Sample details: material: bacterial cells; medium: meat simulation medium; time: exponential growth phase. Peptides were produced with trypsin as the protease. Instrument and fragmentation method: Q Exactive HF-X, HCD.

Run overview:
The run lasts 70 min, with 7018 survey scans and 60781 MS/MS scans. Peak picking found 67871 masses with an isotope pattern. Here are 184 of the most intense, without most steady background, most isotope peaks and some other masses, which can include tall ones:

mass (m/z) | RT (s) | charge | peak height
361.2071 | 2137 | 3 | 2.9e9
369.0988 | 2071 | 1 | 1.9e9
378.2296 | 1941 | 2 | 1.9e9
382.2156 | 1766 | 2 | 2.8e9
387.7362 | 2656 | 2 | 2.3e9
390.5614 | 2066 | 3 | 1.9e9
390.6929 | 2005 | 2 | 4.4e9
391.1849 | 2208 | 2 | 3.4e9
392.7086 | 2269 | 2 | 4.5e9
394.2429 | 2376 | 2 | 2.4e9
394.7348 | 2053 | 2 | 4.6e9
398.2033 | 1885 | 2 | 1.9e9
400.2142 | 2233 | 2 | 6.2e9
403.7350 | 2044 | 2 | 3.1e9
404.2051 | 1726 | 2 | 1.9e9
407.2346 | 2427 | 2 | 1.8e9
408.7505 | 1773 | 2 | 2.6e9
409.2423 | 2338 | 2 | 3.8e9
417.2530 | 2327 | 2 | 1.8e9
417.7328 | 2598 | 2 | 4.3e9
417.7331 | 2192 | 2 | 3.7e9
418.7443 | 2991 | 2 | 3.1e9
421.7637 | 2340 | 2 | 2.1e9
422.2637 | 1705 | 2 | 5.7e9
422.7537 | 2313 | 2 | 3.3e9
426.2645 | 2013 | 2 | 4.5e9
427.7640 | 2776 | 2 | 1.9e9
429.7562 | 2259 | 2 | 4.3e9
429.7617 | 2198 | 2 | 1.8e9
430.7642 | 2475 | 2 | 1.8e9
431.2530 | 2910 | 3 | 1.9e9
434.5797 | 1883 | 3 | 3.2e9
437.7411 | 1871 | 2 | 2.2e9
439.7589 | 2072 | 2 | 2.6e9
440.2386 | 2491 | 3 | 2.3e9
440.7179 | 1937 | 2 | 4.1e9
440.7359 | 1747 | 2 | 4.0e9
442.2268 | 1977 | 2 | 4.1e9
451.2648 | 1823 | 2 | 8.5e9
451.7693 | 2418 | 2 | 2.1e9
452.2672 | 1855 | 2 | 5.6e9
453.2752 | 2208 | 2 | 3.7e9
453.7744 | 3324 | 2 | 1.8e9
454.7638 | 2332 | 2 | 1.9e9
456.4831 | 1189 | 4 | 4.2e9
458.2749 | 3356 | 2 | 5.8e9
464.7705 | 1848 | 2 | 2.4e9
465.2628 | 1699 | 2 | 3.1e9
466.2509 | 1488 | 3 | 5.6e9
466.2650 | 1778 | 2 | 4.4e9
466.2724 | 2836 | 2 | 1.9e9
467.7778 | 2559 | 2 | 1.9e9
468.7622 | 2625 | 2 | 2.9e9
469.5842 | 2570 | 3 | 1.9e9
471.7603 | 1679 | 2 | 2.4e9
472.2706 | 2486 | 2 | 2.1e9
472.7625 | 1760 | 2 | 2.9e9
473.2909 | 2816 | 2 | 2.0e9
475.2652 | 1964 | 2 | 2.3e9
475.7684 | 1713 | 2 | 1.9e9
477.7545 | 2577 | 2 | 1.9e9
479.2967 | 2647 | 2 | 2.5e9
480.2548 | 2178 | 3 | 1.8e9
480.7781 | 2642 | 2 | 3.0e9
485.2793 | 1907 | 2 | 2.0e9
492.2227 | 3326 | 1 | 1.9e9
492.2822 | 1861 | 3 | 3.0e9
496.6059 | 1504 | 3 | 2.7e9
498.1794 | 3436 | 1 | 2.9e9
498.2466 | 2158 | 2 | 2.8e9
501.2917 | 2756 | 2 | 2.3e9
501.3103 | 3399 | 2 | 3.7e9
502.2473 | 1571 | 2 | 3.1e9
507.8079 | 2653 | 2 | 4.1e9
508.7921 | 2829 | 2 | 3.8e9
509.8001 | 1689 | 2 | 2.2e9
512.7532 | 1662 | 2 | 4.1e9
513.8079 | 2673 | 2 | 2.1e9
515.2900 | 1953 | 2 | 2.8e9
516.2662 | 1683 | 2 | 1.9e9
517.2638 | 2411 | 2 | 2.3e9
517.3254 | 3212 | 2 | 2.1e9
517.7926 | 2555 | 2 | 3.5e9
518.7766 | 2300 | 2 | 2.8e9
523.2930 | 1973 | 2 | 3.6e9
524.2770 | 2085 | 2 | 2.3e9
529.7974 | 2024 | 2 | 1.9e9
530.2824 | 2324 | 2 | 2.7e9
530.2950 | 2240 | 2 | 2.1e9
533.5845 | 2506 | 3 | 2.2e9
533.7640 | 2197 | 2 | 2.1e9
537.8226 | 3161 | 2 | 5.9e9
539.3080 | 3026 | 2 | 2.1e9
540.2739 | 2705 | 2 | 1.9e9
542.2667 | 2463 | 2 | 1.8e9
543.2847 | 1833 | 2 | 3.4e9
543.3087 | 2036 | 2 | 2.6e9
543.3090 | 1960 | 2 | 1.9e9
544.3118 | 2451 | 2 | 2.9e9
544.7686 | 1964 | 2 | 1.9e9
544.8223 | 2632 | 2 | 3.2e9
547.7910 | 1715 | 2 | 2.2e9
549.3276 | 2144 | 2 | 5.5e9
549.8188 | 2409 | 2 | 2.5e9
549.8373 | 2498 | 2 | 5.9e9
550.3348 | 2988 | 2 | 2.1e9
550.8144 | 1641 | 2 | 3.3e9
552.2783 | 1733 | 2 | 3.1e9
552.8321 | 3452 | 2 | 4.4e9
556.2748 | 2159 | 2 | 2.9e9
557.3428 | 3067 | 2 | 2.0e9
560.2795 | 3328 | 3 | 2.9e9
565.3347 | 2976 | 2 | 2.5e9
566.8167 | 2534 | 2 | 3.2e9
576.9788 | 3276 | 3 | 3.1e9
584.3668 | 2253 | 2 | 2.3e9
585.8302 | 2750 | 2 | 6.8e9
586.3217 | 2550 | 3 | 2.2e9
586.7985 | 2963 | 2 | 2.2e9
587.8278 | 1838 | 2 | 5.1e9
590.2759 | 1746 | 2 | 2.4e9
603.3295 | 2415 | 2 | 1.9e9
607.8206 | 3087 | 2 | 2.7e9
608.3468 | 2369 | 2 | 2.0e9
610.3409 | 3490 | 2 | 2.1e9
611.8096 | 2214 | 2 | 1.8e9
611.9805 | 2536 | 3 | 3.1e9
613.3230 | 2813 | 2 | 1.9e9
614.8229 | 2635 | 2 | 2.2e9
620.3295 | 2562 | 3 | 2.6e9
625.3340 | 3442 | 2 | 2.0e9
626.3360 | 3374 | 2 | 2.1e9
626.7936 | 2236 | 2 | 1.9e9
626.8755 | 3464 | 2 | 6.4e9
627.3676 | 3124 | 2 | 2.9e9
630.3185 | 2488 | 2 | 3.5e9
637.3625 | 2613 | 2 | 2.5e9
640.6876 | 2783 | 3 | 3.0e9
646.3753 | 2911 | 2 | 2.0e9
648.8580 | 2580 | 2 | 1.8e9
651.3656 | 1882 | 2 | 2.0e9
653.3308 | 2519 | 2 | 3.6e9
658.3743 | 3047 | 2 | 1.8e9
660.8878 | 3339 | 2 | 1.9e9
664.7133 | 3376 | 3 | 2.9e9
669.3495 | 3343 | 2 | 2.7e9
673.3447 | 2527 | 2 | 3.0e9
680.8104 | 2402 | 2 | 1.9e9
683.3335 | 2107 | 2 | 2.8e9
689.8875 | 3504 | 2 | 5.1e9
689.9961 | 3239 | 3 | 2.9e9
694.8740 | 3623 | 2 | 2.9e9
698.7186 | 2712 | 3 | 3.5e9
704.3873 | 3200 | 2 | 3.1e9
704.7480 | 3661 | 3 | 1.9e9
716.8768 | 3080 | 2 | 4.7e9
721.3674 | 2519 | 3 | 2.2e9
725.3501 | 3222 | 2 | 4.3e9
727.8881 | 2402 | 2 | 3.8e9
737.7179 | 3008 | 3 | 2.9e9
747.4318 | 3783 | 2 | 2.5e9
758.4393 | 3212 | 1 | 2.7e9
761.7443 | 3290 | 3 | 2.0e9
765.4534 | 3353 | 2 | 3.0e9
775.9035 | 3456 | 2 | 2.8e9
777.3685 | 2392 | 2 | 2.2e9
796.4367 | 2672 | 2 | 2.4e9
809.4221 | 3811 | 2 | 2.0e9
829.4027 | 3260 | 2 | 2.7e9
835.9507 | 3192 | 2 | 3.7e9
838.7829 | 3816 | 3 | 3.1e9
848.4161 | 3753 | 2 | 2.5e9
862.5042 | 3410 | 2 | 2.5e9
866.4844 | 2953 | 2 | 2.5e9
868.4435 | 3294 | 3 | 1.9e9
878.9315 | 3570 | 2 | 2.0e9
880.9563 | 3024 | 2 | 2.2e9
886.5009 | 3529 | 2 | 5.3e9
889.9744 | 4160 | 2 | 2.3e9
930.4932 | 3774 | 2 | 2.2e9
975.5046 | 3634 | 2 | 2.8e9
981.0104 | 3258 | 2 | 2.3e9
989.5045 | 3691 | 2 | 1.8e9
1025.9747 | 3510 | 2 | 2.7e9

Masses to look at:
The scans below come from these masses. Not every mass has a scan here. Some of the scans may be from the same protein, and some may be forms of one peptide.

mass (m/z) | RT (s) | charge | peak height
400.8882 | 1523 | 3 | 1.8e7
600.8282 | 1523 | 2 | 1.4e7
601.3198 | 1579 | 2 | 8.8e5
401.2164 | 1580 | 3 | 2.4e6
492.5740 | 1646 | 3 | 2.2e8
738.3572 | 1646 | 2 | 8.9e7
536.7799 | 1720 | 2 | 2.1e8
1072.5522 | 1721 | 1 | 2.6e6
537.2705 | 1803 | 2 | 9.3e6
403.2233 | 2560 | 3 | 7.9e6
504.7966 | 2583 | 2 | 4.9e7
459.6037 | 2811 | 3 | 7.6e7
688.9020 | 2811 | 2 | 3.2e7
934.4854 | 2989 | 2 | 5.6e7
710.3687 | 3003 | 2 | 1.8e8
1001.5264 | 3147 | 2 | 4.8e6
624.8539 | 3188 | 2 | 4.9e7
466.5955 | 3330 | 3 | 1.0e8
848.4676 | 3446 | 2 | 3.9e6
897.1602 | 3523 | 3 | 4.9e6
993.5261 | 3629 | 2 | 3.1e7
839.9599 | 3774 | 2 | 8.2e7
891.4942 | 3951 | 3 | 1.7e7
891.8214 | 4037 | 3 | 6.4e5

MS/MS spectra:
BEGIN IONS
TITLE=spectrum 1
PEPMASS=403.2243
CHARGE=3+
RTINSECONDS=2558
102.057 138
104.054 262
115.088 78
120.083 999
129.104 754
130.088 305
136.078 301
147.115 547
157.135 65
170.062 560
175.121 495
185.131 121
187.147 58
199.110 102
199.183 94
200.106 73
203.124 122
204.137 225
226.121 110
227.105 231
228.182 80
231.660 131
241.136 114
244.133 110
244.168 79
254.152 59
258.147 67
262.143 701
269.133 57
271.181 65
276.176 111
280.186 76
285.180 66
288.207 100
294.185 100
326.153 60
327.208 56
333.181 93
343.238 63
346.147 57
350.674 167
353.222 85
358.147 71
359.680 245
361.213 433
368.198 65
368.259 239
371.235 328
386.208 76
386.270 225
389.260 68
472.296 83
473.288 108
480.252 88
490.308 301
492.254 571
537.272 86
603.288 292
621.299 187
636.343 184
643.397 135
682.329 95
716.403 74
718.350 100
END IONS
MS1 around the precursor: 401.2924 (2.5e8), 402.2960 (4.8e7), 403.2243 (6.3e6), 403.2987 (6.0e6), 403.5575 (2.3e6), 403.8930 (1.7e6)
Ion assignments: 120.083 (Imm-F) | 129.104 (y1-H2O) | 262.143 (y2) | 492.254 (y4) | 147.115 (y1) | 361.213 (y3) | 130.088 (y1-NH3) | 490.308 (b4) | 603.288 (y5-H2O) | 104.054 (Imm-M) | 359.680 (y6 2+) | 227.105 (internal PE) | 621.299 (y5) | 350.674 (y6-H2O 2+) | 102.057 (Imm-E) | 276.176 (b2) | 244.133 (y2-H2O) | 199.110 (internal TP) | 294.185 (b5 2+) | 718.350 (y6) | 472.296 (b4-H2O) | 716.403 (b6) | 358.147 (internal PEM) | 389.260 (b3) | 285.180 (b5-H2O 2+) | 343.238 (internal KLT) | 346.147 (internal MVD)
Peptide call: FKLTPEMVDK (99%)
Source protein: Aminotransferase (KII88_00870, A0AB35FWW1)

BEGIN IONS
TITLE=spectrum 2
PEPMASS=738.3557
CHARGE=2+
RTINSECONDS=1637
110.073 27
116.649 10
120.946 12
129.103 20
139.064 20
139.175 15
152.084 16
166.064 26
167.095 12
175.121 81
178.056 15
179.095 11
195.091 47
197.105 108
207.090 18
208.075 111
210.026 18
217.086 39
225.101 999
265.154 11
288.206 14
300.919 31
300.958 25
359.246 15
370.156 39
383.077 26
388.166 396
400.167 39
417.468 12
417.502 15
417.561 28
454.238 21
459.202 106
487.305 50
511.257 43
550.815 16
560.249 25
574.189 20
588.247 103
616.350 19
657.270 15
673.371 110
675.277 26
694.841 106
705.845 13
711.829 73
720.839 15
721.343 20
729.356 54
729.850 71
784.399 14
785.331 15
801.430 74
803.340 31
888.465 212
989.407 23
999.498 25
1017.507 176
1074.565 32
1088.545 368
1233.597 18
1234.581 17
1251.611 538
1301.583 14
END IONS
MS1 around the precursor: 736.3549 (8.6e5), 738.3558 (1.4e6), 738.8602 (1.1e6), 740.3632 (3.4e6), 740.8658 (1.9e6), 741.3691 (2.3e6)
Ion assignments: 225.101 (b2) | 1251.611 (y11) | 388.166 (b3) | 1088.545 (y10) | 888.465 (y8) | 1017.507 (y9) | 673.371 (y6) | 197.105 (a2) | 694.841 (y12 2+) | 459.202 (b4) | 588.247 (b5) | 175.121 (y1) | 801.430 (y7) | 729.356 (prec-H2O 2+) | 487.305 (y4) | 217.086 (internal ES) | 370.156 (b3-H2O) | 803.340 (b7) | 110.073 (Imm-H) | 675.277 (b6) | 560.249 (a5) | 999.498 (y9-H2O) | 989.407 (b9) | 616.350 (y5) | 1233.597 (y11-H2O) | 207.090 (b2-H2O) | 1234.581 (y11-NH3) | 359.246 (y3) | 657.270 (b6-H2O) | 785.331 (b7-H2O) | 784.399 (y7-NH3) | 288.206 (y2) | 1301.583 (b12)
Peptide call: SHYAESQGEQALR (99%)
Source protein: Aminotransferase (KII88_00870, A0AB35FWW1)

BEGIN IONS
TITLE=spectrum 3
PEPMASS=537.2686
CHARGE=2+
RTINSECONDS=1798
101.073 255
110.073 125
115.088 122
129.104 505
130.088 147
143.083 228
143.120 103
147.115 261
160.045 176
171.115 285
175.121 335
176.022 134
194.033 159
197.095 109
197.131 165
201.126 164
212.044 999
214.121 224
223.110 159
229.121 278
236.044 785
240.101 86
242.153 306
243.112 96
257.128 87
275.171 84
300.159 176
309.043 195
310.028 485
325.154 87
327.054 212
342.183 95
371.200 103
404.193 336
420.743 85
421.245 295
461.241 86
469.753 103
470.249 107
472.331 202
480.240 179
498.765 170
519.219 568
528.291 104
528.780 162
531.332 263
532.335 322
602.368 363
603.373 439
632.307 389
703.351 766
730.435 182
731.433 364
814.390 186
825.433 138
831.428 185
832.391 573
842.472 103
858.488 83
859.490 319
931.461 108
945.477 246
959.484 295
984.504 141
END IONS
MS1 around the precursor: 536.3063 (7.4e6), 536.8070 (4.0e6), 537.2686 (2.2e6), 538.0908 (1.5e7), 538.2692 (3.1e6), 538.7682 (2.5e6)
Ion assignments: 703.351 (y6) | 832.391 (y7) | 519.219 (y4) | 632.307 (y5) | 404.193 (y3) | 175.121 (y1) | 242.153 (b3) | 143.083 (b2) | 300.159 (internal AVE) | 115.088 (a2) | 931.461 (y8) | 371.200 (b4)
Peptide call: AAVEAIN[Deamidated]NDR (98%)
Source protein: Aminotransferase (KII88_00870, A0AB35FWW1)

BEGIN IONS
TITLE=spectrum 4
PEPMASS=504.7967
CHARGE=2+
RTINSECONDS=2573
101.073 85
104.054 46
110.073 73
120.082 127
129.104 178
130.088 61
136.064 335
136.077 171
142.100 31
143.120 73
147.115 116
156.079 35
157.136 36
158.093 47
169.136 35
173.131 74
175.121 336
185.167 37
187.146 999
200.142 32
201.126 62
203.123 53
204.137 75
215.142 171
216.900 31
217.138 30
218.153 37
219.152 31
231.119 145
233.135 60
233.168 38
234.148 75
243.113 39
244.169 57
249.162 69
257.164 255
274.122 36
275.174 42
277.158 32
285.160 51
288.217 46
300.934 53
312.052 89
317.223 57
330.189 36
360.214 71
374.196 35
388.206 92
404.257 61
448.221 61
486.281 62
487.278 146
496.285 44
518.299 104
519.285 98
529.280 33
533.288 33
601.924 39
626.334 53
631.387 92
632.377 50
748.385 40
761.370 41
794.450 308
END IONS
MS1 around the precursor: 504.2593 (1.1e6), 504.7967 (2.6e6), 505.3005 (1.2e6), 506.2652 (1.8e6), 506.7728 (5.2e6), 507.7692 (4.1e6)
Ion assignments: 187.146 (a2) | 794.450 (y7) | 129.104 (y1-H2O) | 136.077 (Imm-Y) | 215.142 (b2) | 147.115 (y1) | 518.299 (y5) | 631.387 (y6) | 234.148 (y2) | 404.257 (y4) | 130.088 (y1-NH3) | 285.160 (internal ING) | 496.285 (prec-NH3 2+)
Peptide call: TIYINGLSK (99%)
Source protein: Aminotransferase (KII88_00870, A0AB35FWW1)

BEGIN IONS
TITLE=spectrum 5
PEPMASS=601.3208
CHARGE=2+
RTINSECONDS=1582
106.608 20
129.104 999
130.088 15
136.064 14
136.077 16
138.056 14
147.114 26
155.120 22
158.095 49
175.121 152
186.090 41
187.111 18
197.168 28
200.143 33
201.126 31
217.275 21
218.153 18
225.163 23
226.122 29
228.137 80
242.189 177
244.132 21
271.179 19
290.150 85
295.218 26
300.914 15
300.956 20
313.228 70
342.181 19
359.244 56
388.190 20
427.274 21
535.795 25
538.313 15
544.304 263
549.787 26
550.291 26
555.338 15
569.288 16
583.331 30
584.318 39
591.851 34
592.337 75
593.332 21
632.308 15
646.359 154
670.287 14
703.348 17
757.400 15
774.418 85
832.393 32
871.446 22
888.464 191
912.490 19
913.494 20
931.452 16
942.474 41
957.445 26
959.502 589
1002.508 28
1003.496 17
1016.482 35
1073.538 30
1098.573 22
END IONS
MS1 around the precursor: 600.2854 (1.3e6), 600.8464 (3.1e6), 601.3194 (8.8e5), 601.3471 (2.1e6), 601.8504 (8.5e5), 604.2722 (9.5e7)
Against scan 3, the neutral mass is about 128.10 Da heavier. The peaks in common include scan 3's y1, y5, y6, y7 and y8. Moved by the same mass: scan 3's b2 to 271.179 (b3 here).
Ion assignments: 175.121 (y1) | 290.150 (y2) | 158.095 (y1-NH3) | 200.143 (b2) | 832.393 (y7) | 1073.538 (y10) | 1002.508 (y9) | 913.494 (b9 isotope) | 271.179 (b3) | 912.490 (b9) | 703.348 (y6) | 931.452 (y8) | 632.308 (y5)
Peptide call: KAAVEAINN[Deamidated]DR (70%); alternatively KAAVEAIN[Deamidated]NDR (20%)
The site of the modification is ambiguous.
Source protein: Aminotransferase (KII88_00870, A0AB35FWW1)

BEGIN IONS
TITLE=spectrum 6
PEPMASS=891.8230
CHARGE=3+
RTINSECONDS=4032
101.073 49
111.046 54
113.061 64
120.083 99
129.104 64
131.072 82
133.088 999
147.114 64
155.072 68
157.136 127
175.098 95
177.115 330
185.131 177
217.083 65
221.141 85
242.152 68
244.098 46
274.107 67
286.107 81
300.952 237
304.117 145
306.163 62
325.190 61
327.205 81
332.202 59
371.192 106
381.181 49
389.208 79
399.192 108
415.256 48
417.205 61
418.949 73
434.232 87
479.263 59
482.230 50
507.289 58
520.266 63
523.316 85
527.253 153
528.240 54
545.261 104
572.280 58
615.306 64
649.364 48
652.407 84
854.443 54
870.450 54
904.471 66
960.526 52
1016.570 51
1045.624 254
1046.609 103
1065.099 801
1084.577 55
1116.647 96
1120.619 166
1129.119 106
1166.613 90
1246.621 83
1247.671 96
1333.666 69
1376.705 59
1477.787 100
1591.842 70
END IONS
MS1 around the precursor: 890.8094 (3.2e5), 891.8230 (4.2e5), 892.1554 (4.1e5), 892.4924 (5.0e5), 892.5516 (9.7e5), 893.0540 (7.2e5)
Ion assignments: 1065.099 (y19 2+) | 1045.624 (y9) | 1120.619 (y20-NH3 2+) | 527.253 (b5-H2O) | 304.117 (b3) | 399.192 (b4-H2O) | 1129.119 (y20 2+) | 545.261 (b5) | 1477.787 (y13) | 120.083 (Imm-F) | 1247.671 (y11) | 1116.647 (y10) | 523.316 (y9 2+) | 652.407 (internal PLNTII) | 286.107 (b3-H2O) | 389.208 (a4) | 217.083 (b2) | 129.104 (y1-H2O) | 147.114 (y1) | 325.190 (internal PLN) | 417.205 (b4) | 479.263 (y4) | 528.240 (b5-NH3) | 1016.570 (y18 2+) | 101.073 (Imm-Q)
Peptide call: TN[Deamidated]SIQPLNTIITEMAPDKLLGFQK (98%)
Source protein: Aminotransferase (KII88_00870, A0AB35FWW1)

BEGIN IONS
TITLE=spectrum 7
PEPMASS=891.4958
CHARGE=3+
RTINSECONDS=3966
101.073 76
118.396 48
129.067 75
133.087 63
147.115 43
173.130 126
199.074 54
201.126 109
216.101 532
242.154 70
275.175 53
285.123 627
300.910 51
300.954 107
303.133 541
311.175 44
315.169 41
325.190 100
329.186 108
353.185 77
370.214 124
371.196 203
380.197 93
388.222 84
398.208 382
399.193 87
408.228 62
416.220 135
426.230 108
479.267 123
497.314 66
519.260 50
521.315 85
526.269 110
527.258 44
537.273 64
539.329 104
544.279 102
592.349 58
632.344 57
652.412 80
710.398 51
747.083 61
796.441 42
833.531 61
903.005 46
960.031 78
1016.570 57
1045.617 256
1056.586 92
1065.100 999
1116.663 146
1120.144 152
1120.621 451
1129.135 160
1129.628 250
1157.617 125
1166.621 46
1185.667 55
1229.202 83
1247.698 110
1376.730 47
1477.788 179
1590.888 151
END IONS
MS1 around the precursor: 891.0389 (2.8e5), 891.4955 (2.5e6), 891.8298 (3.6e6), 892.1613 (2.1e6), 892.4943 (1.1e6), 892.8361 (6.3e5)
Relative to scan 6, this peptide measures about 0.98 Da lighter. Recurring here: scan 6's y4, y9, y10, y11, y13, y18 2+, y19 2+ and y20 2+. Shifted by that mass: scan 6's b2 to 216.101, b3 to 303.133, b4 to 416.220, b5 to 544.279.
Ion assignments: 1065.100 (y19 2+) | 285.123 (b3-H2O) | 303.133 (b3) | 216.101 (b2) | 1120.621 (y20-NH3 2+) | 398.208 (b4-H2O) | 1045.617 (y9) | 1129.628 (y20 2+ isotope) | 1477.788 (y13) | 1129.135 (y20 2+) | 1590.888 (y14) | 1116.663 (y10) | 416.220 (b4) | 173.130 (internal SI-CO) | 479.267 (y4) | 1247.698 (y11) | 526.269 (b5-H2O) | 201.126 (internal SI) | 329.186 (internal SIQ) | 539.329 (internal PLNTI) | 544.279 (b5) | 325.190 (internal PLN) | 1056.586 (y19-NH3 2+) | 399.193 (b4-NH3) | 388.222 (a4) | 652.412 (internal PLNTII) | 960.031 (y17 2+) | 101.073 (Imm-Q) | 242.154 (internal IQ) | 833.531 (y7) | 592.349 (y5) | 1016.570 (y18 2+) | 1185.667 (y21 2+) | 199.074 (b2-NH3) | 275.175 (y2) | 1376.730 (y12) | 903.005 (y16 2+) | 311.175 (internal SIQ-H2O) | 147.115 (y1) | 315.169 (internal NSI)
Peptide call: TNSIQPLNTIITEMAPDKLLGFQK (99%)
Source protein: Aminotransferase (KII88_00870, A0AB35FWW1)

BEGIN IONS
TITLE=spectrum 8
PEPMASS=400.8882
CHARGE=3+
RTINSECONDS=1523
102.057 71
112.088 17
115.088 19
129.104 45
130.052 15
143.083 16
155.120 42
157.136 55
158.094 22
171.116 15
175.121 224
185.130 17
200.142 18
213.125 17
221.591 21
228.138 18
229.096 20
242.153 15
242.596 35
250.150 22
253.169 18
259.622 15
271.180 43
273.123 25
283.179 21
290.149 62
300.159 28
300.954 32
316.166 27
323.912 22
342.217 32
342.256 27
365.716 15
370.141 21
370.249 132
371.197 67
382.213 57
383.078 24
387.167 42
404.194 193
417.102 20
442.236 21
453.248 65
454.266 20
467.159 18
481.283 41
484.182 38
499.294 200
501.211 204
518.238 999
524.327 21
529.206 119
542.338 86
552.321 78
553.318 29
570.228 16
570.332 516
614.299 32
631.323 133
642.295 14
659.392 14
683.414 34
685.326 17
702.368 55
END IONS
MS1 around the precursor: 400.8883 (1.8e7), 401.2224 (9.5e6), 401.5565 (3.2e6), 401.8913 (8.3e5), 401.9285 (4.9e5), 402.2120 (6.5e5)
Ion assignments: 518.238 (y4) | 570.332 (b6) | 175.121 (y1) | 501.211 (y4-NH3) | 499.294 (b5) | 404.194 (y3) | 631.323 (y5) | 370.249 (b4) | 542.338 (a6) | 552.321 (b6-H2O) | 102.057 (Imm-E) | 371.197 (internal AAVE) | 290.149 (y2) | 157.136 (internal AI-CO) | 702.368 (y6) | 271.180 (b3) | 387.167 (y3-NH3) | 481.283 (b5-H2O) | 683.414 (b7) | 614.299 (y5-NH3) | 300.159 (internal AVE) | 316.166 (y5 2+) | 342.256 (a4) | 273.123 (y2-NH3) | 250.150 (b5 2+) | 158.094 (y1-NH3) | 229.096 (internal NN) | 115.088 (internal AA-CO) | 200.142 (b2) | 253.169 (b3-H2O) | 228.138 (internal IN) | 185.130 (internal AI) | 112.088 (Imm-R-NH3) | 143.083 (internal AA) | 171.116 (internal AV) | 242.153 (internal AAV) | 259.622 (y4 2+)
Peptide call: KAAVEAINNDR (99%)
Source protein: Aminotransferase (KII88_00870, A0AB35FWW1)

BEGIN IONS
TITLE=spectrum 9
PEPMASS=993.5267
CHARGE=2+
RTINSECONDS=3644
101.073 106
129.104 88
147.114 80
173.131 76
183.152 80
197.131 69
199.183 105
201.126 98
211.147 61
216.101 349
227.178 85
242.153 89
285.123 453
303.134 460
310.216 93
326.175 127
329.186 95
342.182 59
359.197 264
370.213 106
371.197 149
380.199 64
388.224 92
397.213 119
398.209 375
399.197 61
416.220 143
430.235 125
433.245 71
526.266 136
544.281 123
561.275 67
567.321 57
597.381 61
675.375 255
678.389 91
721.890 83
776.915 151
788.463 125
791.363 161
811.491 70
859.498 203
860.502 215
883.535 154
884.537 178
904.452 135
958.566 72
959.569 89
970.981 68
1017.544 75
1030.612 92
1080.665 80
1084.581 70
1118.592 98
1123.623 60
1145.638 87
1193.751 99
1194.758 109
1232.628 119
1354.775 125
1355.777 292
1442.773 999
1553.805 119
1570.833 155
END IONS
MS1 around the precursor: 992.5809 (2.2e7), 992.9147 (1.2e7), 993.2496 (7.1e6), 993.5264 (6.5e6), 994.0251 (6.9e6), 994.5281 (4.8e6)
Against scan 7, this peptide measures about 686.43 Da lighter. Recurring here: that scan's b2, b3, b4, b5 and y1. Shifted by that mass: scan 7's y9 to 359.197 (y3 here), y10 to 430.235 (y4 here), y11 to 561.275 (y5 here), y13 to 791.363 (y7 here), y14 to 904.452 (y8 here).
Ion assignments: 1442.773 (y13) | 303.134 (b3) | 285.123 (b3-H2O) | 398.209 (b4-H2O) | 216.101 (b2) | 359.197 (y3) | 791.363 (y7) | 1570.833 (y14) | 776.915 (y14-H2O 2+) | 416.220 (b4) | 526.266 (b5-H2O) | 904.452 (y8) | 430.235 (y4) | 544.281 (b5) | 1232.628 (y11) | 1553.805 (y14-NH3) | 101.073 (Imm-Q) | 199.183 (internal II-CO) | 1118.592 (y10) | 201.126 (internal SI) | 329.186 (internal SIQ) | 388.224 (a4) | 242.153 (internal IQ) | 129.104 (y1-H2O) | 227.178 (internal II) | 721.890 (y13 2+) | 147.114 (y1) | 183.152 (internal PL-CO) | 173.131 (internal SI-CO) | 1017.544 (y9) | 561.275 (y5) | 211.147 (internal PL) | 399.197 (b4-NH3)
Peptide call: TNSIQPLNTIITEMAPDK (99%)
Source protein: Aminotransferase (KII88_00870, A0AB35FWW1)

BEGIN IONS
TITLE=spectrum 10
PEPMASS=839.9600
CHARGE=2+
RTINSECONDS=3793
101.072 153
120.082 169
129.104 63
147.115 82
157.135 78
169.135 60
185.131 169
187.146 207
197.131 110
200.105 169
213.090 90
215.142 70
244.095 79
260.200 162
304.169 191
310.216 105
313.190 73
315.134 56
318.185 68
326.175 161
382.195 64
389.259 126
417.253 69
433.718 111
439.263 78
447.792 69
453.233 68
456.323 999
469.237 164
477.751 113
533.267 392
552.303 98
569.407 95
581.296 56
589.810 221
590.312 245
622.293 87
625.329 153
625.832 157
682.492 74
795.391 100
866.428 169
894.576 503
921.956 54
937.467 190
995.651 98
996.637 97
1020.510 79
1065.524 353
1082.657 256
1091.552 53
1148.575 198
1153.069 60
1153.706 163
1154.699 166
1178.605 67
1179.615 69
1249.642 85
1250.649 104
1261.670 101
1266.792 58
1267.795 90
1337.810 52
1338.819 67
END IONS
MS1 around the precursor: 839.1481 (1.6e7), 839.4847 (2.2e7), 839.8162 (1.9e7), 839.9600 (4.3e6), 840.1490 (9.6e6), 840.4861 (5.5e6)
Ion assignments: 1148.575 (y11) | 304.169 (b3) | 120.082 (Imm-F) | 101.072 (Imm-Q) | 389.259 (a4) | 1261.670 (y12) | 622.293 (y5) | 147.115 (y1) | 1020.510 (y9) | 417.253 (b4) | 129.104 (a2) | 1091.552 (y10)
Peptide call: VGFILGAADVISEMQK with an M+1 precursor (70%); alternatively VGFILGAADVIAEM[Oxidation]QK with an M+1 precursor (20%)
The evidence is split between these peptides.
Source protein: Aminotransferase (KII88_00870, A0AB35FWW1), if the peptide is right

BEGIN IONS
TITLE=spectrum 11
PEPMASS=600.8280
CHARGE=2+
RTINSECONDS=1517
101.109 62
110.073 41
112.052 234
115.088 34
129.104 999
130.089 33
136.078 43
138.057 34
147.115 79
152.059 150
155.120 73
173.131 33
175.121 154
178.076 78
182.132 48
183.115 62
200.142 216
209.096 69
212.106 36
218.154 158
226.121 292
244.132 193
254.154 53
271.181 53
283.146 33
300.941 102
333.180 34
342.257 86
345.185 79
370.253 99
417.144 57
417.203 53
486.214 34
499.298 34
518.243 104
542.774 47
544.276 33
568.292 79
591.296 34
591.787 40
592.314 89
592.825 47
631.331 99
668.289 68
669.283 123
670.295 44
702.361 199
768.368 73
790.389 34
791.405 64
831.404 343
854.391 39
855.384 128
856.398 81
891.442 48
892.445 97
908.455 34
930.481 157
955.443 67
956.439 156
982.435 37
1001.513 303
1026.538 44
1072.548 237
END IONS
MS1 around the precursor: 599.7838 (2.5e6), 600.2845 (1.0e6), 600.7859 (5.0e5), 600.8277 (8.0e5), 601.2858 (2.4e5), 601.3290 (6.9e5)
Same neutral mass as scan 8, at another charge and at about the same time. The peaks in common include scan 8's b2, b3, b4, b5, y1, y4, y5 and y6.
Ion assignments: 831.404 (y7) | 1001.513 (y9) | 1072.548 (y10) | 200.142 (b2) | 702.361 (y6) | 930.481 (y8) | 175.121 (y1) | 518.243 (y4) | 631.331 (y5) | 370.253 (b4) | 592.314 (prec-NH3 2+) | 342.257 (a4) | 101.109 (a1) | 183.115 (b2-NH3) | 271.181 (b3) | 254.154 (b3-NH3) | 182.132 (b2-H2O) | 1026.538 (b10) | 499.298 (b5)
Peptide call: KAAVEAINNDR (99%)
Source protein: Aminotransferase (KII88_00870, A0AB35FWW1)

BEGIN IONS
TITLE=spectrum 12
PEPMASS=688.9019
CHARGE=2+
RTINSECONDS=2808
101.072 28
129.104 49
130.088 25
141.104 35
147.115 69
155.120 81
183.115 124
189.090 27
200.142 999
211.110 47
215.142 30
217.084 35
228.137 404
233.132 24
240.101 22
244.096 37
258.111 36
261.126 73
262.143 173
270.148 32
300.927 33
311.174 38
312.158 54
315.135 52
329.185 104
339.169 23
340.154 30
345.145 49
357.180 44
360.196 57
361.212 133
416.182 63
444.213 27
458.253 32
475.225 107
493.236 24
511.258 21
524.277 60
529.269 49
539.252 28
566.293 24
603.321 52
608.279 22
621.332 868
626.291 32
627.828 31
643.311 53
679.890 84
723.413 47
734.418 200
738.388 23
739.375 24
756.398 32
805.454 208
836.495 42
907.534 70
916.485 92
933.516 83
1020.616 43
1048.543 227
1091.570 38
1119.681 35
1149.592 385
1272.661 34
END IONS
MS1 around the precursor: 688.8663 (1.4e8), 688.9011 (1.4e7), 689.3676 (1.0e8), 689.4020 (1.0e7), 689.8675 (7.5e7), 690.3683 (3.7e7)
Ion assignments: 329.185 (a3) | 679.890 (prec-H2O 2+) | 907.534 (y8) | 147.115 (y1) | 524.277 (b5-NH3) | 129.104 (y1-H2O) | 723.413 (y6) | 357.180 (b3) | 1020.616 (y9) | 836.495 (y7) | 258.111 (b2) | 1119.681 (y10) | 340.154 (b3-NH3) | 101.072 (a1) | 130.088 (y1-NH3) | 339.169 (b3-H2O) | 240.101 (b2-H2O)
Peptide call: QEVIALAETFKK (90%)
Source protein: Aminotransferase (KII88_00870, A0AB35FWW1)
Looks chimeric with: NLTDQALPYVDK/2 at m/z 688.87, with 228.137 (b2) | 262.143 (y2) | 361.212 (y3) | 444.213 (b4) | 621.332 (y5) | 643.311 (b6) | 734.418 (y6) | 756.398 (b7) | 805.454 (y7) | 933.516 (y8) | 1048.543 (y9) | 1149.592 (y10)

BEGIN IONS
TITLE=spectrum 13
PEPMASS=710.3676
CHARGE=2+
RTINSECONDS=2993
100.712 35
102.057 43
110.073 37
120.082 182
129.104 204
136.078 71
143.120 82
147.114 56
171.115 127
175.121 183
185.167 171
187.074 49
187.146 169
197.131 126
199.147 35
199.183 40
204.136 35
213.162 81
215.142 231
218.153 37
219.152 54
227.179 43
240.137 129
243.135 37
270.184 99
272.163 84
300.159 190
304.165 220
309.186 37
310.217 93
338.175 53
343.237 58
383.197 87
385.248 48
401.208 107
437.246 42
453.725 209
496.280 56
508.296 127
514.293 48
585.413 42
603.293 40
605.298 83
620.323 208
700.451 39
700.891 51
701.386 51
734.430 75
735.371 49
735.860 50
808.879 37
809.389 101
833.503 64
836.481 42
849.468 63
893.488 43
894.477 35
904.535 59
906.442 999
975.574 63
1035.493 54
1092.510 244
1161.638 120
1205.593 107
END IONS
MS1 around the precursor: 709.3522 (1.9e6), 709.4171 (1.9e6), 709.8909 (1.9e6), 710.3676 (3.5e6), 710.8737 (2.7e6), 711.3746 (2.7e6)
Ion assignments: 906.442 (y8) | 1092.510 (y10) | 215.142 (b2) | 304.165 (y2) | 453.725 (y8 2+) | 300.159 (internal LGE) | 175.121 (y1) | 120.082 (Imm-F) | 187.146 (a2) | 171.115 (internal LG) | 197.131 (b2-H2O) | 1205.593 (y11) | 401.208 (internal TLGE) | 809.389 (y7) | 310.217 (b3-H2O) | 272.163 (internal TLG) | 605.298 (y5) | 143.120 (internal LG-CO) | 496.280 (b5-H2O) | 1035.493 (y9) | 187.074 (internal GE) | 514.293 (b5) | 385.248 (b4) | 102.057 (Imm-E)
Peptide call: LTLGEPGFSVDER (99%)
Source protein: Aminotransferase (KII88_00870, A0AB35FWW1)

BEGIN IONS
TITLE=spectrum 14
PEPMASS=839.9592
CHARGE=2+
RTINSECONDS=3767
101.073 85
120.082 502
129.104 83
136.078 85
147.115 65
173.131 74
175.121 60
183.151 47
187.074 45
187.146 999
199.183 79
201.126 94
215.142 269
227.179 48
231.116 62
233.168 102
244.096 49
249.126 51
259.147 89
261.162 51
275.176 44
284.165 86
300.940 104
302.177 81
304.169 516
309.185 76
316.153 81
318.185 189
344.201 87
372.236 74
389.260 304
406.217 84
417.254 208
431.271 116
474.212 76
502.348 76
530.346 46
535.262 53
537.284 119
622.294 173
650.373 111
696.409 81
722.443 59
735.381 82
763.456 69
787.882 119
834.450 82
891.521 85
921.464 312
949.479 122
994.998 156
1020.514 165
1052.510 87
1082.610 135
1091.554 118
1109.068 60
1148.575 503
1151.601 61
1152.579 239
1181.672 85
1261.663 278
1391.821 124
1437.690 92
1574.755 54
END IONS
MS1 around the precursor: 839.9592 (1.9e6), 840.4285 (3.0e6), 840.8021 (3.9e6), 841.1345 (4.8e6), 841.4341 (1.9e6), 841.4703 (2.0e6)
Ion assignments: 304.169 (b3) | 1148.575 (y11) | 120.082 (Imm-F) | 389.260 (a4) | 1261.663 (y12) | 417.254 (b4) | 318.185 (internal GFI) | 622.294 (y5) | 1020.514 (y9) | 949.479 (y8) | 1091.554 (y10) | 431.271 (internal GFIL) | 101.073 (Imm-Q) | 406.217 (y3) | 129.104 (a2) | 834.450 (y7) | 735.381 (y6) | 502.348 (a5) | 147.115 (y1) | 535.262 (y4) | 530.346 (b5) | 275.176 (y2)
Peptide call: VGFILGAADVISEMQK with an M+1 precursor (99%)
Source protein: Aminotransferase (KII88_00870, A0AB35FWW1)

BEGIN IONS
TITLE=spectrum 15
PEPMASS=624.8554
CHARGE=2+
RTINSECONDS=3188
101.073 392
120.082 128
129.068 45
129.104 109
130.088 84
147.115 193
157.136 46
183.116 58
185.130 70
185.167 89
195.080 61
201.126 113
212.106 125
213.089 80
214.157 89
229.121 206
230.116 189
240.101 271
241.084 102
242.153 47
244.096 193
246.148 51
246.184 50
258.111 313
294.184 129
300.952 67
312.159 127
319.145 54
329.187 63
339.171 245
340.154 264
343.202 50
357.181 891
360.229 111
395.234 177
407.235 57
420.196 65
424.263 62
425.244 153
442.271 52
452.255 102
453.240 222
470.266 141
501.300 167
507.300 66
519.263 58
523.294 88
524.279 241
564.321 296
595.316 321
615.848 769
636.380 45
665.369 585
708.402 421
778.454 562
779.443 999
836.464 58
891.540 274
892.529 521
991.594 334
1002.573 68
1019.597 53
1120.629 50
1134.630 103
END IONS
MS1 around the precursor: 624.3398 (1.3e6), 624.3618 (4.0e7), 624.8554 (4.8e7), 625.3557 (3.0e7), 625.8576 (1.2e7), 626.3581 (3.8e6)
Against scan 12, this peptide measures about 128.09 Da lighter. Shared peaks include that scan's b2, b3 and y1. Moved by the same mass: that scan's y6 to 595.316 (y5 here), y7 to 708.402 (y6 here), y8 to 779.443 (y7 here), y9 to 892.529 (y8 here), y10 to 991.594 (y9 here).
Ion assignments: 779.443 (y7) | 357.181 (b3) | 615.848 (prec-H2O 2+) | 892.529 (y8) | 708.402 (y6) | 101.073 (a1) | 991.594 (y9) | 595.316 (y5) | 258.111 (b2) | 240.101 (b2-H2O) | 340.154 (b3-NH3) | 339.171 (b3-H2O) | 524.279 (y4) | 453.240 (b4-NH3) | 229.121 (internal EV) | 147.115 (y1) | 230.116 (a2) | 395.234 (y3) | 470.266 (b4) | 294.184 (y2) | 120.082 (Imm-F) | 201.126 (internal EV-CO) | 129.104 (y1-H2O) | 241.084 (b2-NH3) | 452.255 (b4-H2O) | 523.294 (b5-H2O) | 130.088 (y1-NH3) | 185.130 (internal IA) | 329.187 (a3) | 836.464 (b8-H2O) | 442.271 (a4) | 1120.629 (y10) | 157.136 (internal IA-CO) | 636.380 (b6-H2O)
Peptide call: QEVIALAETFK (99%)
Source protein: Aminotransferase (KII88_00870, A0AB35FWW1)

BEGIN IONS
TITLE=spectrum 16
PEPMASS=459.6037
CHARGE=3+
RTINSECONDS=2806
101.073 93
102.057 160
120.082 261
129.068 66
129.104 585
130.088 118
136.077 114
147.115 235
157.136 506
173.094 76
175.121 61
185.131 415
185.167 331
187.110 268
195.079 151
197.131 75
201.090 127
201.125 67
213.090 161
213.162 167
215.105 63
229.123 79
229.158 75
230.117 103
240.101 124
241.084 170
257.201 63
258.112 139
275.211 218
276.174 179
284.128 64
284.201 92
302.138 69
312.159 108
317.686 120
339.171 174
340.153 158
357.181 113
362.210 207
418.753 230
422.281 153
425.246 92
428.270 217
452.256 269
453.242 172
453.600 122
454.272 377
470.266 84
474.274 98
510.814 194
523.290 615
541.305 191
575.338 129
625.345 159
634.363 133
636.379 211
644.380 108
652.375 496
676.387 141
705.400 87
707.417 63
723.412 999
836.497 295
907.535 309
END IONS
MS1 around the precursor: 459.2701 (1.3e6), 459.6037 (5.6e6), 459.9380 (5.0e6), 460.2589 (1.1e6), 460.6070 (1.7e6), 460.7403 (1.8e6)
The same neutral mass as scan 12, in a different charge state and at about the same time. The peaks in common include that scan's b2, b3, y1, y6, y7 and y8.
Ion assignments: 723.412 (y6) | 523.290 (b5-H2O) | 129.104 (y1-H2O) | 157.136 (internal IA-CO) | 652.375 (y5) | 185.131 (internal IA) | 454.272 (y8 2+) | 185.167 (internal VI-CO) | 907.535 (y8) | 836.497 (y7) | 452.256 (b4-H2O) | 120.082 (Imm-F) | 147.115 (y1) | 418.753 (y7 2+) | 275.211 (y2) | 636.379 (b6-H2O) | 362.210 (y6 2+) | 510.814 (y9 2+) | 541.305 (b5) | 276.174 (internal FK) | 339.171 (b3-H2O) | 453.242 (b4-NH3) | 241.084 (b2-NH3) | 213.162 (internal VI) | 102.057 (Imm-E) | 340.153 (b3-NH3) | 422.281 (y3) | 258.112 (b2) | 634.363 (y5-H2O) | 201.090 (internal AE) | 240.101 (b2-H2O) | 453.600 (prec-H2O 3+) | 317.686 (y5-H2O 2+) | 130.088 (y1-NH3) | 357.181 (b3) | 230.117 (a2) | 101.073 (a1) | 284.201 (internal VIA) | 705.400 (y6-H2O) | 470.266 (b4) | 229.123 (internal EV) | 173.094 (internal AE-CO) | 302.138 (internal AET) | 201.125 (internal EV-CO) | 284.128 (internal AET-H2O) | 257.201 (y2-H2O) | 707.417 (b7-H2O)
Peptide call: QEVIALAETFKK (99%)
Source protein: Aminotransferase (KII88_00870, A0AB35FWW1)

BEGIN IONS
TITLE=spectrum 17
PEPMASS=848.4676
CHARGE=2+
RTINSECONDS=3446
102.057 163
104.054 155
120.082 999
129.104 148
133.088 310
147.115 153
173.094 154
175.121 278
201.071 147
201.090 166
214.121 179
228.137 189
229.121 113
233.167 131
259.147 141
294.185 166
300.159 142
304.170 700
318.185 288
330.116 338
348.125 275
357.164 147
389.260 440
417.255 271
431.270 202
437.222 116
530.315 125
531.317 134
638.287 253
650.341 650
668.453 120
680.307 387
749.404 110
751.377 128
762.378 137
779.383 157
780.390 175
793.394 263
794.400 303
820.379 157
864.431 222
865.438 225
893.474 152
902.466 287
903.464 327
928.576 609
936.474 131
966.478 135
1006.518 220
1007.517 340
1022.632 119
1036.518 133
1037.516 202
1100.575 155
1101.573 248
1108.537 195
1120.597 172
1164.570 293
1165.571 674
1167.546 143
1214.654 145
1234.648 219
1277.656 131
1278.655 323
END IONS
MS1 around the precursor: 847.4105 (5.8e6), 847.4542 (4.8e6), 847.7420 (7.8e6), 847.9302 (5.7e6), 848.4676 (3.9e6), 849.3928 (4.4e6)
Ion assignments: 120.082 (Imm-F) | 304.170 (b3) | 1165.571 (y11 isotope) | 389.260 (a4) | 1278.655 (y12 isotope) | 1164.570 (y11) | 318.185 (internal GFI) | 417.255 (b4) | 638.287 (y5) | 1101.573 (y11-CH4SO isotope) | 431.270 (internal GFIL) | 1037.516 (y9 isotope) | 102.057 (Imm-E) | 1100.575 (y11-CH4SO) | 104.054 (Imm-M) | 147.115 (y1) | 129.104 (a2) | 1036.518 (y9) | 1277.656 (y12) | 751.377 (y6)
Peptide call: VGFILGAADVISEM[Oxidation]QK with an M+2 precursor (75%)
Source protein: Aminotransferase (KII88_00870, A0AB35FWW1), if the peptide is right

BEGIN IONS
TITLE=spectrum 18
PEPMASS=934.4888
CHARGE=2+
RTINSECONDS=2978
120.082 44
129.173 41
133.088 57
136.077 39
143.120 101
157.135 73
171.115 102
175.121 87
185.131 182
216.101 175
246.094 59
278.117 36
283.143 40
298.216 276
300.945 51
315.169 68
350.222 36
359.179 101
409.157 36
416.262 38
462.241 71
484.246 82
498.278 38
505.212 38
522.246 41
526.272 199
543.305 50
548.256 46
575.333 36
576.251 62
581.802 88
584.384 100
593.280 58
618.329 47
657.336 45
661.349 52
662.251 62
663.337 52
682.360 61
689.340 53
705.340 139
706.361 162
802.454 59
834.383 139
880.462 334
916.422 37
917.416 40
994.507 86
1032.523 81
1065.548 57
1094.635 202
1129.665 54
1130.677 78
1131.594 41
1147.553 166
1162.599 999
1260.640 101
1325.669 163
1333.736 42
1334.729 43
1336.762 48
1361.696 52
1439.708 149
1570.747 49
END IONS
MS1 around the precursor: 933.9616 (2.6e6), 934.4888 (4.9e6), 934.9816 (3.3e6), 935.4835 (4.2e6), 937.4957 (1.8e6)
Ion assignments: 1162.599 (y11) | 880.462 (y8) | 298.216 (b3) | 526.272 (y4) | 185.131 (b2) | 1325.669 (y12) | 706.361 (b6) | 1439.708 (y13) | 359.179 (internal LMN) | 581.802 (y11 2+) | 175.121 (y1) | 994.507 (y9) | 157.135 (a2) | 682.360 (y6) | 246.094 (internal MN) | 1065.548 (y10) | 689.340 (b6-NH3) | 663.337 (y12 2+) | 543.305 (b5) | 1570.747 (y14) | 522.246 (internal LMNY) | 283.143 (internal PAN) | 136.077 (Imm-Y) | 278.117 (internal NY) | 409.157 (internal MNY)
Peptide call: AILMNYPANPTGVTYSR (99%)
Source protein: Aminotransferase (KII88_00870, A0AB35FWW1)

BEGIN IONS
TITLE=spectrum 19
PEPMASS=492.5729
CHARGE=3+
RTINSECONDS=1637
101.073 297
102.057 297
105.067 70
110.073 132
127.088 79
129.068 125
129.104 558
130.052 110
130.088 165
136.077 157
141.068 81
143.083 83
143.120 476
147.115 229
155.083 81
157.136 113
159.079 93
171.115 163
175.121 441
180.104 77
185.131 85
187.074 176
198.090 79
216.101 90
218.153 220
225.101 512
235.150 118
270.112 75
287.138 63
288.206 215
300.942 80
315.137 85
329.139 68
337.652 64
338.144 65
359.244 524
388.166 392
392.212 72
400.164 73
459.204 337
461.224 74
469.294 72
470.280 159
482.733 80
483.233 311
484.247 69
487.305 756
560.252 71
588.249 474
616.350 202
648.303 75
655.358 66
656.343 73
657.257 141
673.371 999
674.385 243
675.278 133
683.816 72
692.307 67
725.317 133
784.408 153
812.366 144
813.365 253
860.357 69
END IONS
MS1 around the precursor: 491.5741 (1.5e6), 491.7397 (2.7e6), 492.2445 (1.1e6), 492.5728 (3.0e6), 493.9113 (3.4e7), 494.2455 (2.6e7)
Same neutral mass as scan 2, at another charge and at about the same time. Recurring here: that scan's b5, b6, y1, y2, y3, y4, y5 and y6.
Ion assignments: 673.371 (y6) | 487.305 (y4) | 359.244 (y3) | 225.101 (b2) | 588.249 (b5) | 175.121 (y1) | 388.166 (b3) | 459.204 (b4) | 101.073 (Imm-Q) | 102.057 (Imm-E) | 288.206 (y2) | 616.350 (y5) | 187.074 (internal GE) | 470.280 (y4-NH3) | 136.077 (Imm-Y) | 784.408 (y7-NH3) | 675.278 (b6) | 110.073 (Imm-H) | 157.136 (internal AL-CO) | 159.079 (internal GE-CO) | 216.101 (internal SQ) | 315.137 (internal QGE) | 185.131 (internal AL) | 198.090 (internal SQ-H2O) | 656.343 (y6-NH3) | 392.212 (y7-H2O 2+) | 469.294 (y4-H2O) | 560.252 (a5) | 860.357 (b8) | 329.139 (b6-H2O 2+) | 655.358 (y6-H2O) | 338.144 (b6 2+)
Peptide call: SHYAESQGEQALR (99%)
Source protein: Aminotransferase (KII88_00870, A0AB35FWW1)

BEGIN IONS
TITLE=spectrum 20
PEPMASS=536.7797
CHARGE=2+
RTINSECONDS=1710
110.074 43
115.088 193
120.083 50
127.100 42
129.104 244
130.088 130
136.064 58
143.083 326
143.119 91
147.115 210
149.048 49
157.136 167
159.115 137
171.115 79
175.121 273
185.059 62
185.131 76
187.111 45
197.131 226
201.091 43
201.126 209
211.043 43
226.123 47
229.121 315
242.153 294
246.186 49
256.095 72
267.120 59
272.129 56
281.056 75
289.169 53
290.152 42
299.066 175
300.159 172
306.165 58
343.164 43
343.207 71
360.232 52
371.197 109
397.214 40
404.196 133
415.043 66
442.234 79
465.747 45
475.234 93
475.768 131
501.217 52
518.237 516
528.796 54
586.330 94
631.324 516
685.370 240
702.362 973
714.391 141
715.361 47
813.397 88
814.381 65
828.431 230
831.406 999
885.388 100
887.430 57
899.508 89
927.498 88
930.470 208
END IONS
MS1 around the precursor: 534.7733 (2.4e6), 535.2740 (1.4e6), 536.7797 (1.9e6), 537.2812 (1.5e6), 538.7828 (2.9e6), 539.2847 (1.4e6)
Compared with scan 3, this peptide measures about 0.98 Da lighter. The peaks in common include that scan's b2, b3, b4, y1 and y3. Shifted by that mass: that scan's y4 to 518.237, y5 to 631.324, y6 to 702.362, y7 to 831.406, y8 to 930.470.
Ion assignments: 831.406 (y7) | 702.362 (y6) | 631.324 (y5) | 518.237 (y4) | 143.083 (b2) | 229.121 (internal VE) | 242.153 (b3) | 175.121 (y1) | 201.126 (internal VE-CO) | 930.470 (y8) | 115.088 (a2) | 300.159 (internal AVE) | 157.136 (internal AI-CO) | 404.196 (y3) | 371.197 (b4) | 143.119 (internal AV-CO) | 813.397 (y7-H2O) | 442.234 (b5) | 171.115 (internal AV) | 185.131 (internal AI) | 814.381 (y7-NH3) | 501.217 (y4-NH3) | 201.091 (internal EA) | 290.152 (y2)
Peptide call: AAVEAINNDR (99%)
Source protein: Aminotransferase (KII88_00870, A0AB35FWW1)
Looks chimeric with: LRSEIDNVK/2 at m/z 537.31, with 147.115 (y1) | 246.186 (y2) | 360.232 (y3) | 714.391 (b6) | 828.431 (b7) | 927.498 (b8)

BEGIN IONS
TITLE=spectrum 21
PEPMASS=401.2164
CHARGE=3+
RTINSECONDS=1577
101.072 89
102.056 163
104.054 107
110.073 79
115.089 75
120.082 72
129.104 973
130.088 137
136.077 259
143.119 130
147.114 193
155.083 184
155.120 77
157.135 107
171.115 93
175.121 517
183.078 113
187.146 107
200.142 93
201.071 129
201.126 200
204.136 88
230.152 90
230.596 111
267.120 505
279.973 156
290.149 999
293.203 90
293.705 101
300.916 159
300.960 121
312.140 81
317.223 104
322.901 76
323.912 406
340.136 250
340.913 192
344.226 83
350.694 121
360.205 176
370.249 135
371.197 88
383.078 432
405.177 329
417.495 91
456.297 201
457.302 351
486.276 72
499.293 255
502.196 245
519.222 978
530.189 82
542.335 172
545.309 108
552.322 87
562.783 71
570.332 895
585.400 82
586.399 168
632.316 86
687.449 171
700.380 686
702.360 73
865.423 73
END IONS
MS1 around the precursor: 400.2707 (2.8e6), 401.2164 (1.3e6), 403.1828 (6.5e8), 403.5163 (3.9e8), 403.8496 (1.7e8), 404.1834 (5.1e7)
Against scan 8, this peptide measures about 0.98 Da heavier. The peaks in common include that scan's b2, b4, b5, b6, y1 and y2. Moved by the same mass: scan 8's y3 to 405.177, y4 to 519.222.
Ion assignments: 290.149 (y2) | 519.222 (y4) | 570.332 (b6) | 175.121 (y1) | 405.177 (y3) | 499.293 (b5) | 502.196 (y4-NH3) | 542.335 (a6) | 102.056 (Imm-E) | 370.249 (b4) | 200.142 (b2) | 371.197 (internal AAVE) | 552.322 (b6-H2O)
Peptide call: KAAVEAINN[Deamidated]DR (99%)
Source protein: Aminotransferase (KII88_00870, A0AB35FWW1)

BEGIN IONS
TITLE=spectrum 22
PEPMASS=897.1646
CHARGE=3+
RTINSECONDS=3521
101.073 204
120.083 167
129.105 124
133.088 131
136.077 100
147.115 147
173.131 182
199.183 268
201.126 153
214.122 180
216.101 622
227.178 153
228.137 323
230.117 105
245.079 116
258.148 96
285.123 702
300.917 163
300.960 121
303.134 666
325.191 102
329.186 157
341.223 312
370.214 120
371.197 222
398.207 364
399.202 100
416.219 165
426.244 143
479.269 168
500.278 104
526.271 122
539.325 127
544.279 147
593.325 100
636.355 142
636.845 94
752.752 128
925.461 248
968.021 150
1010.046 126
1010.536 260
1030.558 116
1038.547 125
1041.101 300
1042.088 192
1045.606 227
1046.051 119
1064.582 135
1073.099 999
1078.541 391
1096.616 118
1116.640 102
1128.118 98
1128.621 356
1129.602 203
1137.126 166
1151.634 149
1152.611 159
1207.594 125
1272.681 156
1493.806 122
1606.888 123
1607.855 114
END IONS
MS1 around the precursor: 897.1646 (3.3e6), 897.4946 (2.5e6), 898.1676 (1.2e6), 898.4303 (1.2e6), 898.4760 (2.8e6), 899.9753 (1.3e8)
Ion assignments: 1073.099 (y19 2+) | 285.123 (b3-H2O) | 303.134 (b3) | 216.101 (b2) | 398.207 (b4-H2O) | 1128.621 (y20-NH3 2+) | 228.137 (internal LN) | 1041.101 (y19-CH4SO 2+) | 199.183 (internal II-CO) | 1045.606 (y9) | 101.073 (Imm-Q) | 173.131 (internal SI-CO) | 479.269 (y4) | 120.083 (Imm-F) | 1137.126 (y20 2+) | 416.219 (b4) | 329.186 (internal SIQ) | 201.126 (internal SI) | 227.178 (internal II) | 968.021 (y17 2+) | 147.115 (y1) | 544.279 (b5) | 1064.582 (b10-H2O) | 539.325 (internal PLNTI) | 129.105 (y1-H2O) | 1606.888 (y14) | 526.271 (b5-H2O) | 325.191 (internal PLN) | 1128.118 (y20-H2O 2+) | 258.148 (y2-NH3)
Peptide call: TNSIQPLNTIITEM[Oxidation]APDKLLGFQK with an M+1 precursor (90%)
Source protein: Aminotransferase (KII88_00870, A0AB35FWW1)

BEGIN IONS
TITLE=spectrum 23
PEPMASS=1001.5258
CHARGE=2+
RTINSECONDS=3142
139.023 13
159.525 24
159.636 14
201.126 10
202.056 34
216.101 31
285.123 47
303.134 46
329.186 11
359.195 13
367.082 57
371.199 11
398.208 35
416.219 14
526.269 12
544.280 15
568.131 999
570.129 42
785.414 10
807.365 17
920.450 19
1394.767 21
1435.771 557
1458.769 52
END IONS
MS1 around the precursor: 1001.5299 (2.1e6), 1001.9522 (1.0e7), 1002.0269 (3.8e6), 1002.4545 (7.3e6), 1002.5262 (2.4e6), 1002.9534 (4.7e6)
Relative to scan 9, this peptide measures about 16.00 Da heavier. The peaks in common include scan 9's b2, b3, b4, b5 and y3. Shifted by that mass: scan 9's y7 to 807.365, y8 to 920.450, y13 to 1458.769.
Ion assignments: 1458.769 (y13) | 285.123 (b3-H2O) | 303.134 (b3) | 398.208 (b4-H2O) | 216.101 (b2) | 1394.767 (y13-CH4SO) | 920.450 (y8) | 807.365 (y7) | 544.280 (b5) | 416.219 (b4) | 359.195 (y3) | 526.269 (b5-H2O)
Peptide call: TNSIQPLNTIITEM[Oxidation]APDK (90%)
Source protein: Aminotransferase (KII88_00870, A0AB35FWW1)

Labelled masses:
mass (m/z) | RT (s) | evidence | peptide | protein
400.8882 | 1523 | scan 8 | KAAVEAINNDR | Aminotransferase (A0AB35FWW1)
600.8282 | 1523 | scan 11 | KAAVEAINNDR | Aminotransferase (A0AB35FWW1)
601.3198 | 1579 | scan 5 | KAAVEAINN[Deamidated]DR (site uncertain) | Aminotransferase (A0AB35FWW1)
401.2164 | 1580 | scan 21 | KAAVEAINN[Deamidated]DR | Aminotransferase (A0AB35FWW1)
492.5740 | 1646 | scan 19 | SHYAESQGEQALR | Aminotransferase (A0AB35FWW1)
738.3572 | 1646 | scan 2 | SHYAESQGEQALR | Aminotransferase (A0AB35FWW1)
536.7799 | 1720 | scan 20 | AAVEAINNDR | Aminotransferase (A0AB35FWW1)
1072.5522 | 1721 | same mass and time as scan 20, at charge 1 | AAVEAINNDR | Aminotransferase (A0AB35FWW1)
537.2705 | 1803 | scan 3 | AAVEAIN[Deamidated]NDR | Aminotransferase (A0AB35FWW1)
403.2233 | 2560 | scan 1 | FKLTPEMVDK | Aminotransferase (A0AB35FWW1)
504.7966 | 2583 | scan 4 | TIYINGLSK | Aminotransferase (A0AB35FWW1)
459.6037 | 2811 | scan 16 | QEVIALAETFKK | Aminotransferase (A0AB35FWW1)
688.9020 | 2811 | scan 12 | QEVIALAETFKK | Aminotransferase (A0AB35FWW1)
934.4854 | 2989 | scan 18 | AILMNYPANPTGVTYSR | Aminotransferase (A0AB35FWW1)
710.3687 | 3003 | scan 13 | LTLGEPGFSVDER | Aminotransferase (A0AB35FWW1)
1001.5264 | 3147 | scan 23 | TNSIQPLNTIITEM[Oxidation]APDK | Aminotransferase (A0AB35FWW1)
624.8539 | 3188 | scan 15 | QEVIALAETFK | Aminotransferase (A0AB35FWW1)
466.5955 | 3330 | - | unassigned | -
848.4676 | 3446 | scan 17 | VGFILGAADVISEM[Oxidation]QK with an M+2 precursor (uncertain) | Aminotransferase (A0AB35FWW1), if the peptide is right
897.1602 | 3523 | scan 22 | TNSIQPLNTIITEM[Oxidation]APDKLLGFQK with an M+1 precursor | Aminotransferase (A0AB35FWW1)
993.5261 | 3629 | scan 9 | TNSIQPLNTIITEMAPDK | Aminotransferase (A0AB35FWW1)
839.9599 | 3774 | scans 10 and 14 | VGFILGAADVISEMQK with an M+1 precursor | Aminotransferase (A0AB35FWW1)
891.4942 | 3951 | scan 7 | TNSIQPLNTIITEMAPDKLLGFQK | Aminotransferase (A0AB35FWW1)
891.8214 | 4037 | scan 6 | TN[Deamidated]SIQPLNTIITEMAPDKLLGFQK | Aminotransferase (A0AB35FWW1)

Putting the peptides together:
- Scans 1, 2, 3, 4, 5, 6, 7, 8, 9, 11, 12, 13, 14, 15, 16, 18, 19, 20, 21, 22 and 23: 12 peptides of Aminotransferase (KII88_00870, A0AB35FWW1). These scans cover residues 2-25, 36-48, 51-74, 150-159, 170-198, 229-237 and 246-261 of its 392 residues. Scans 10 and 17 may belong here too.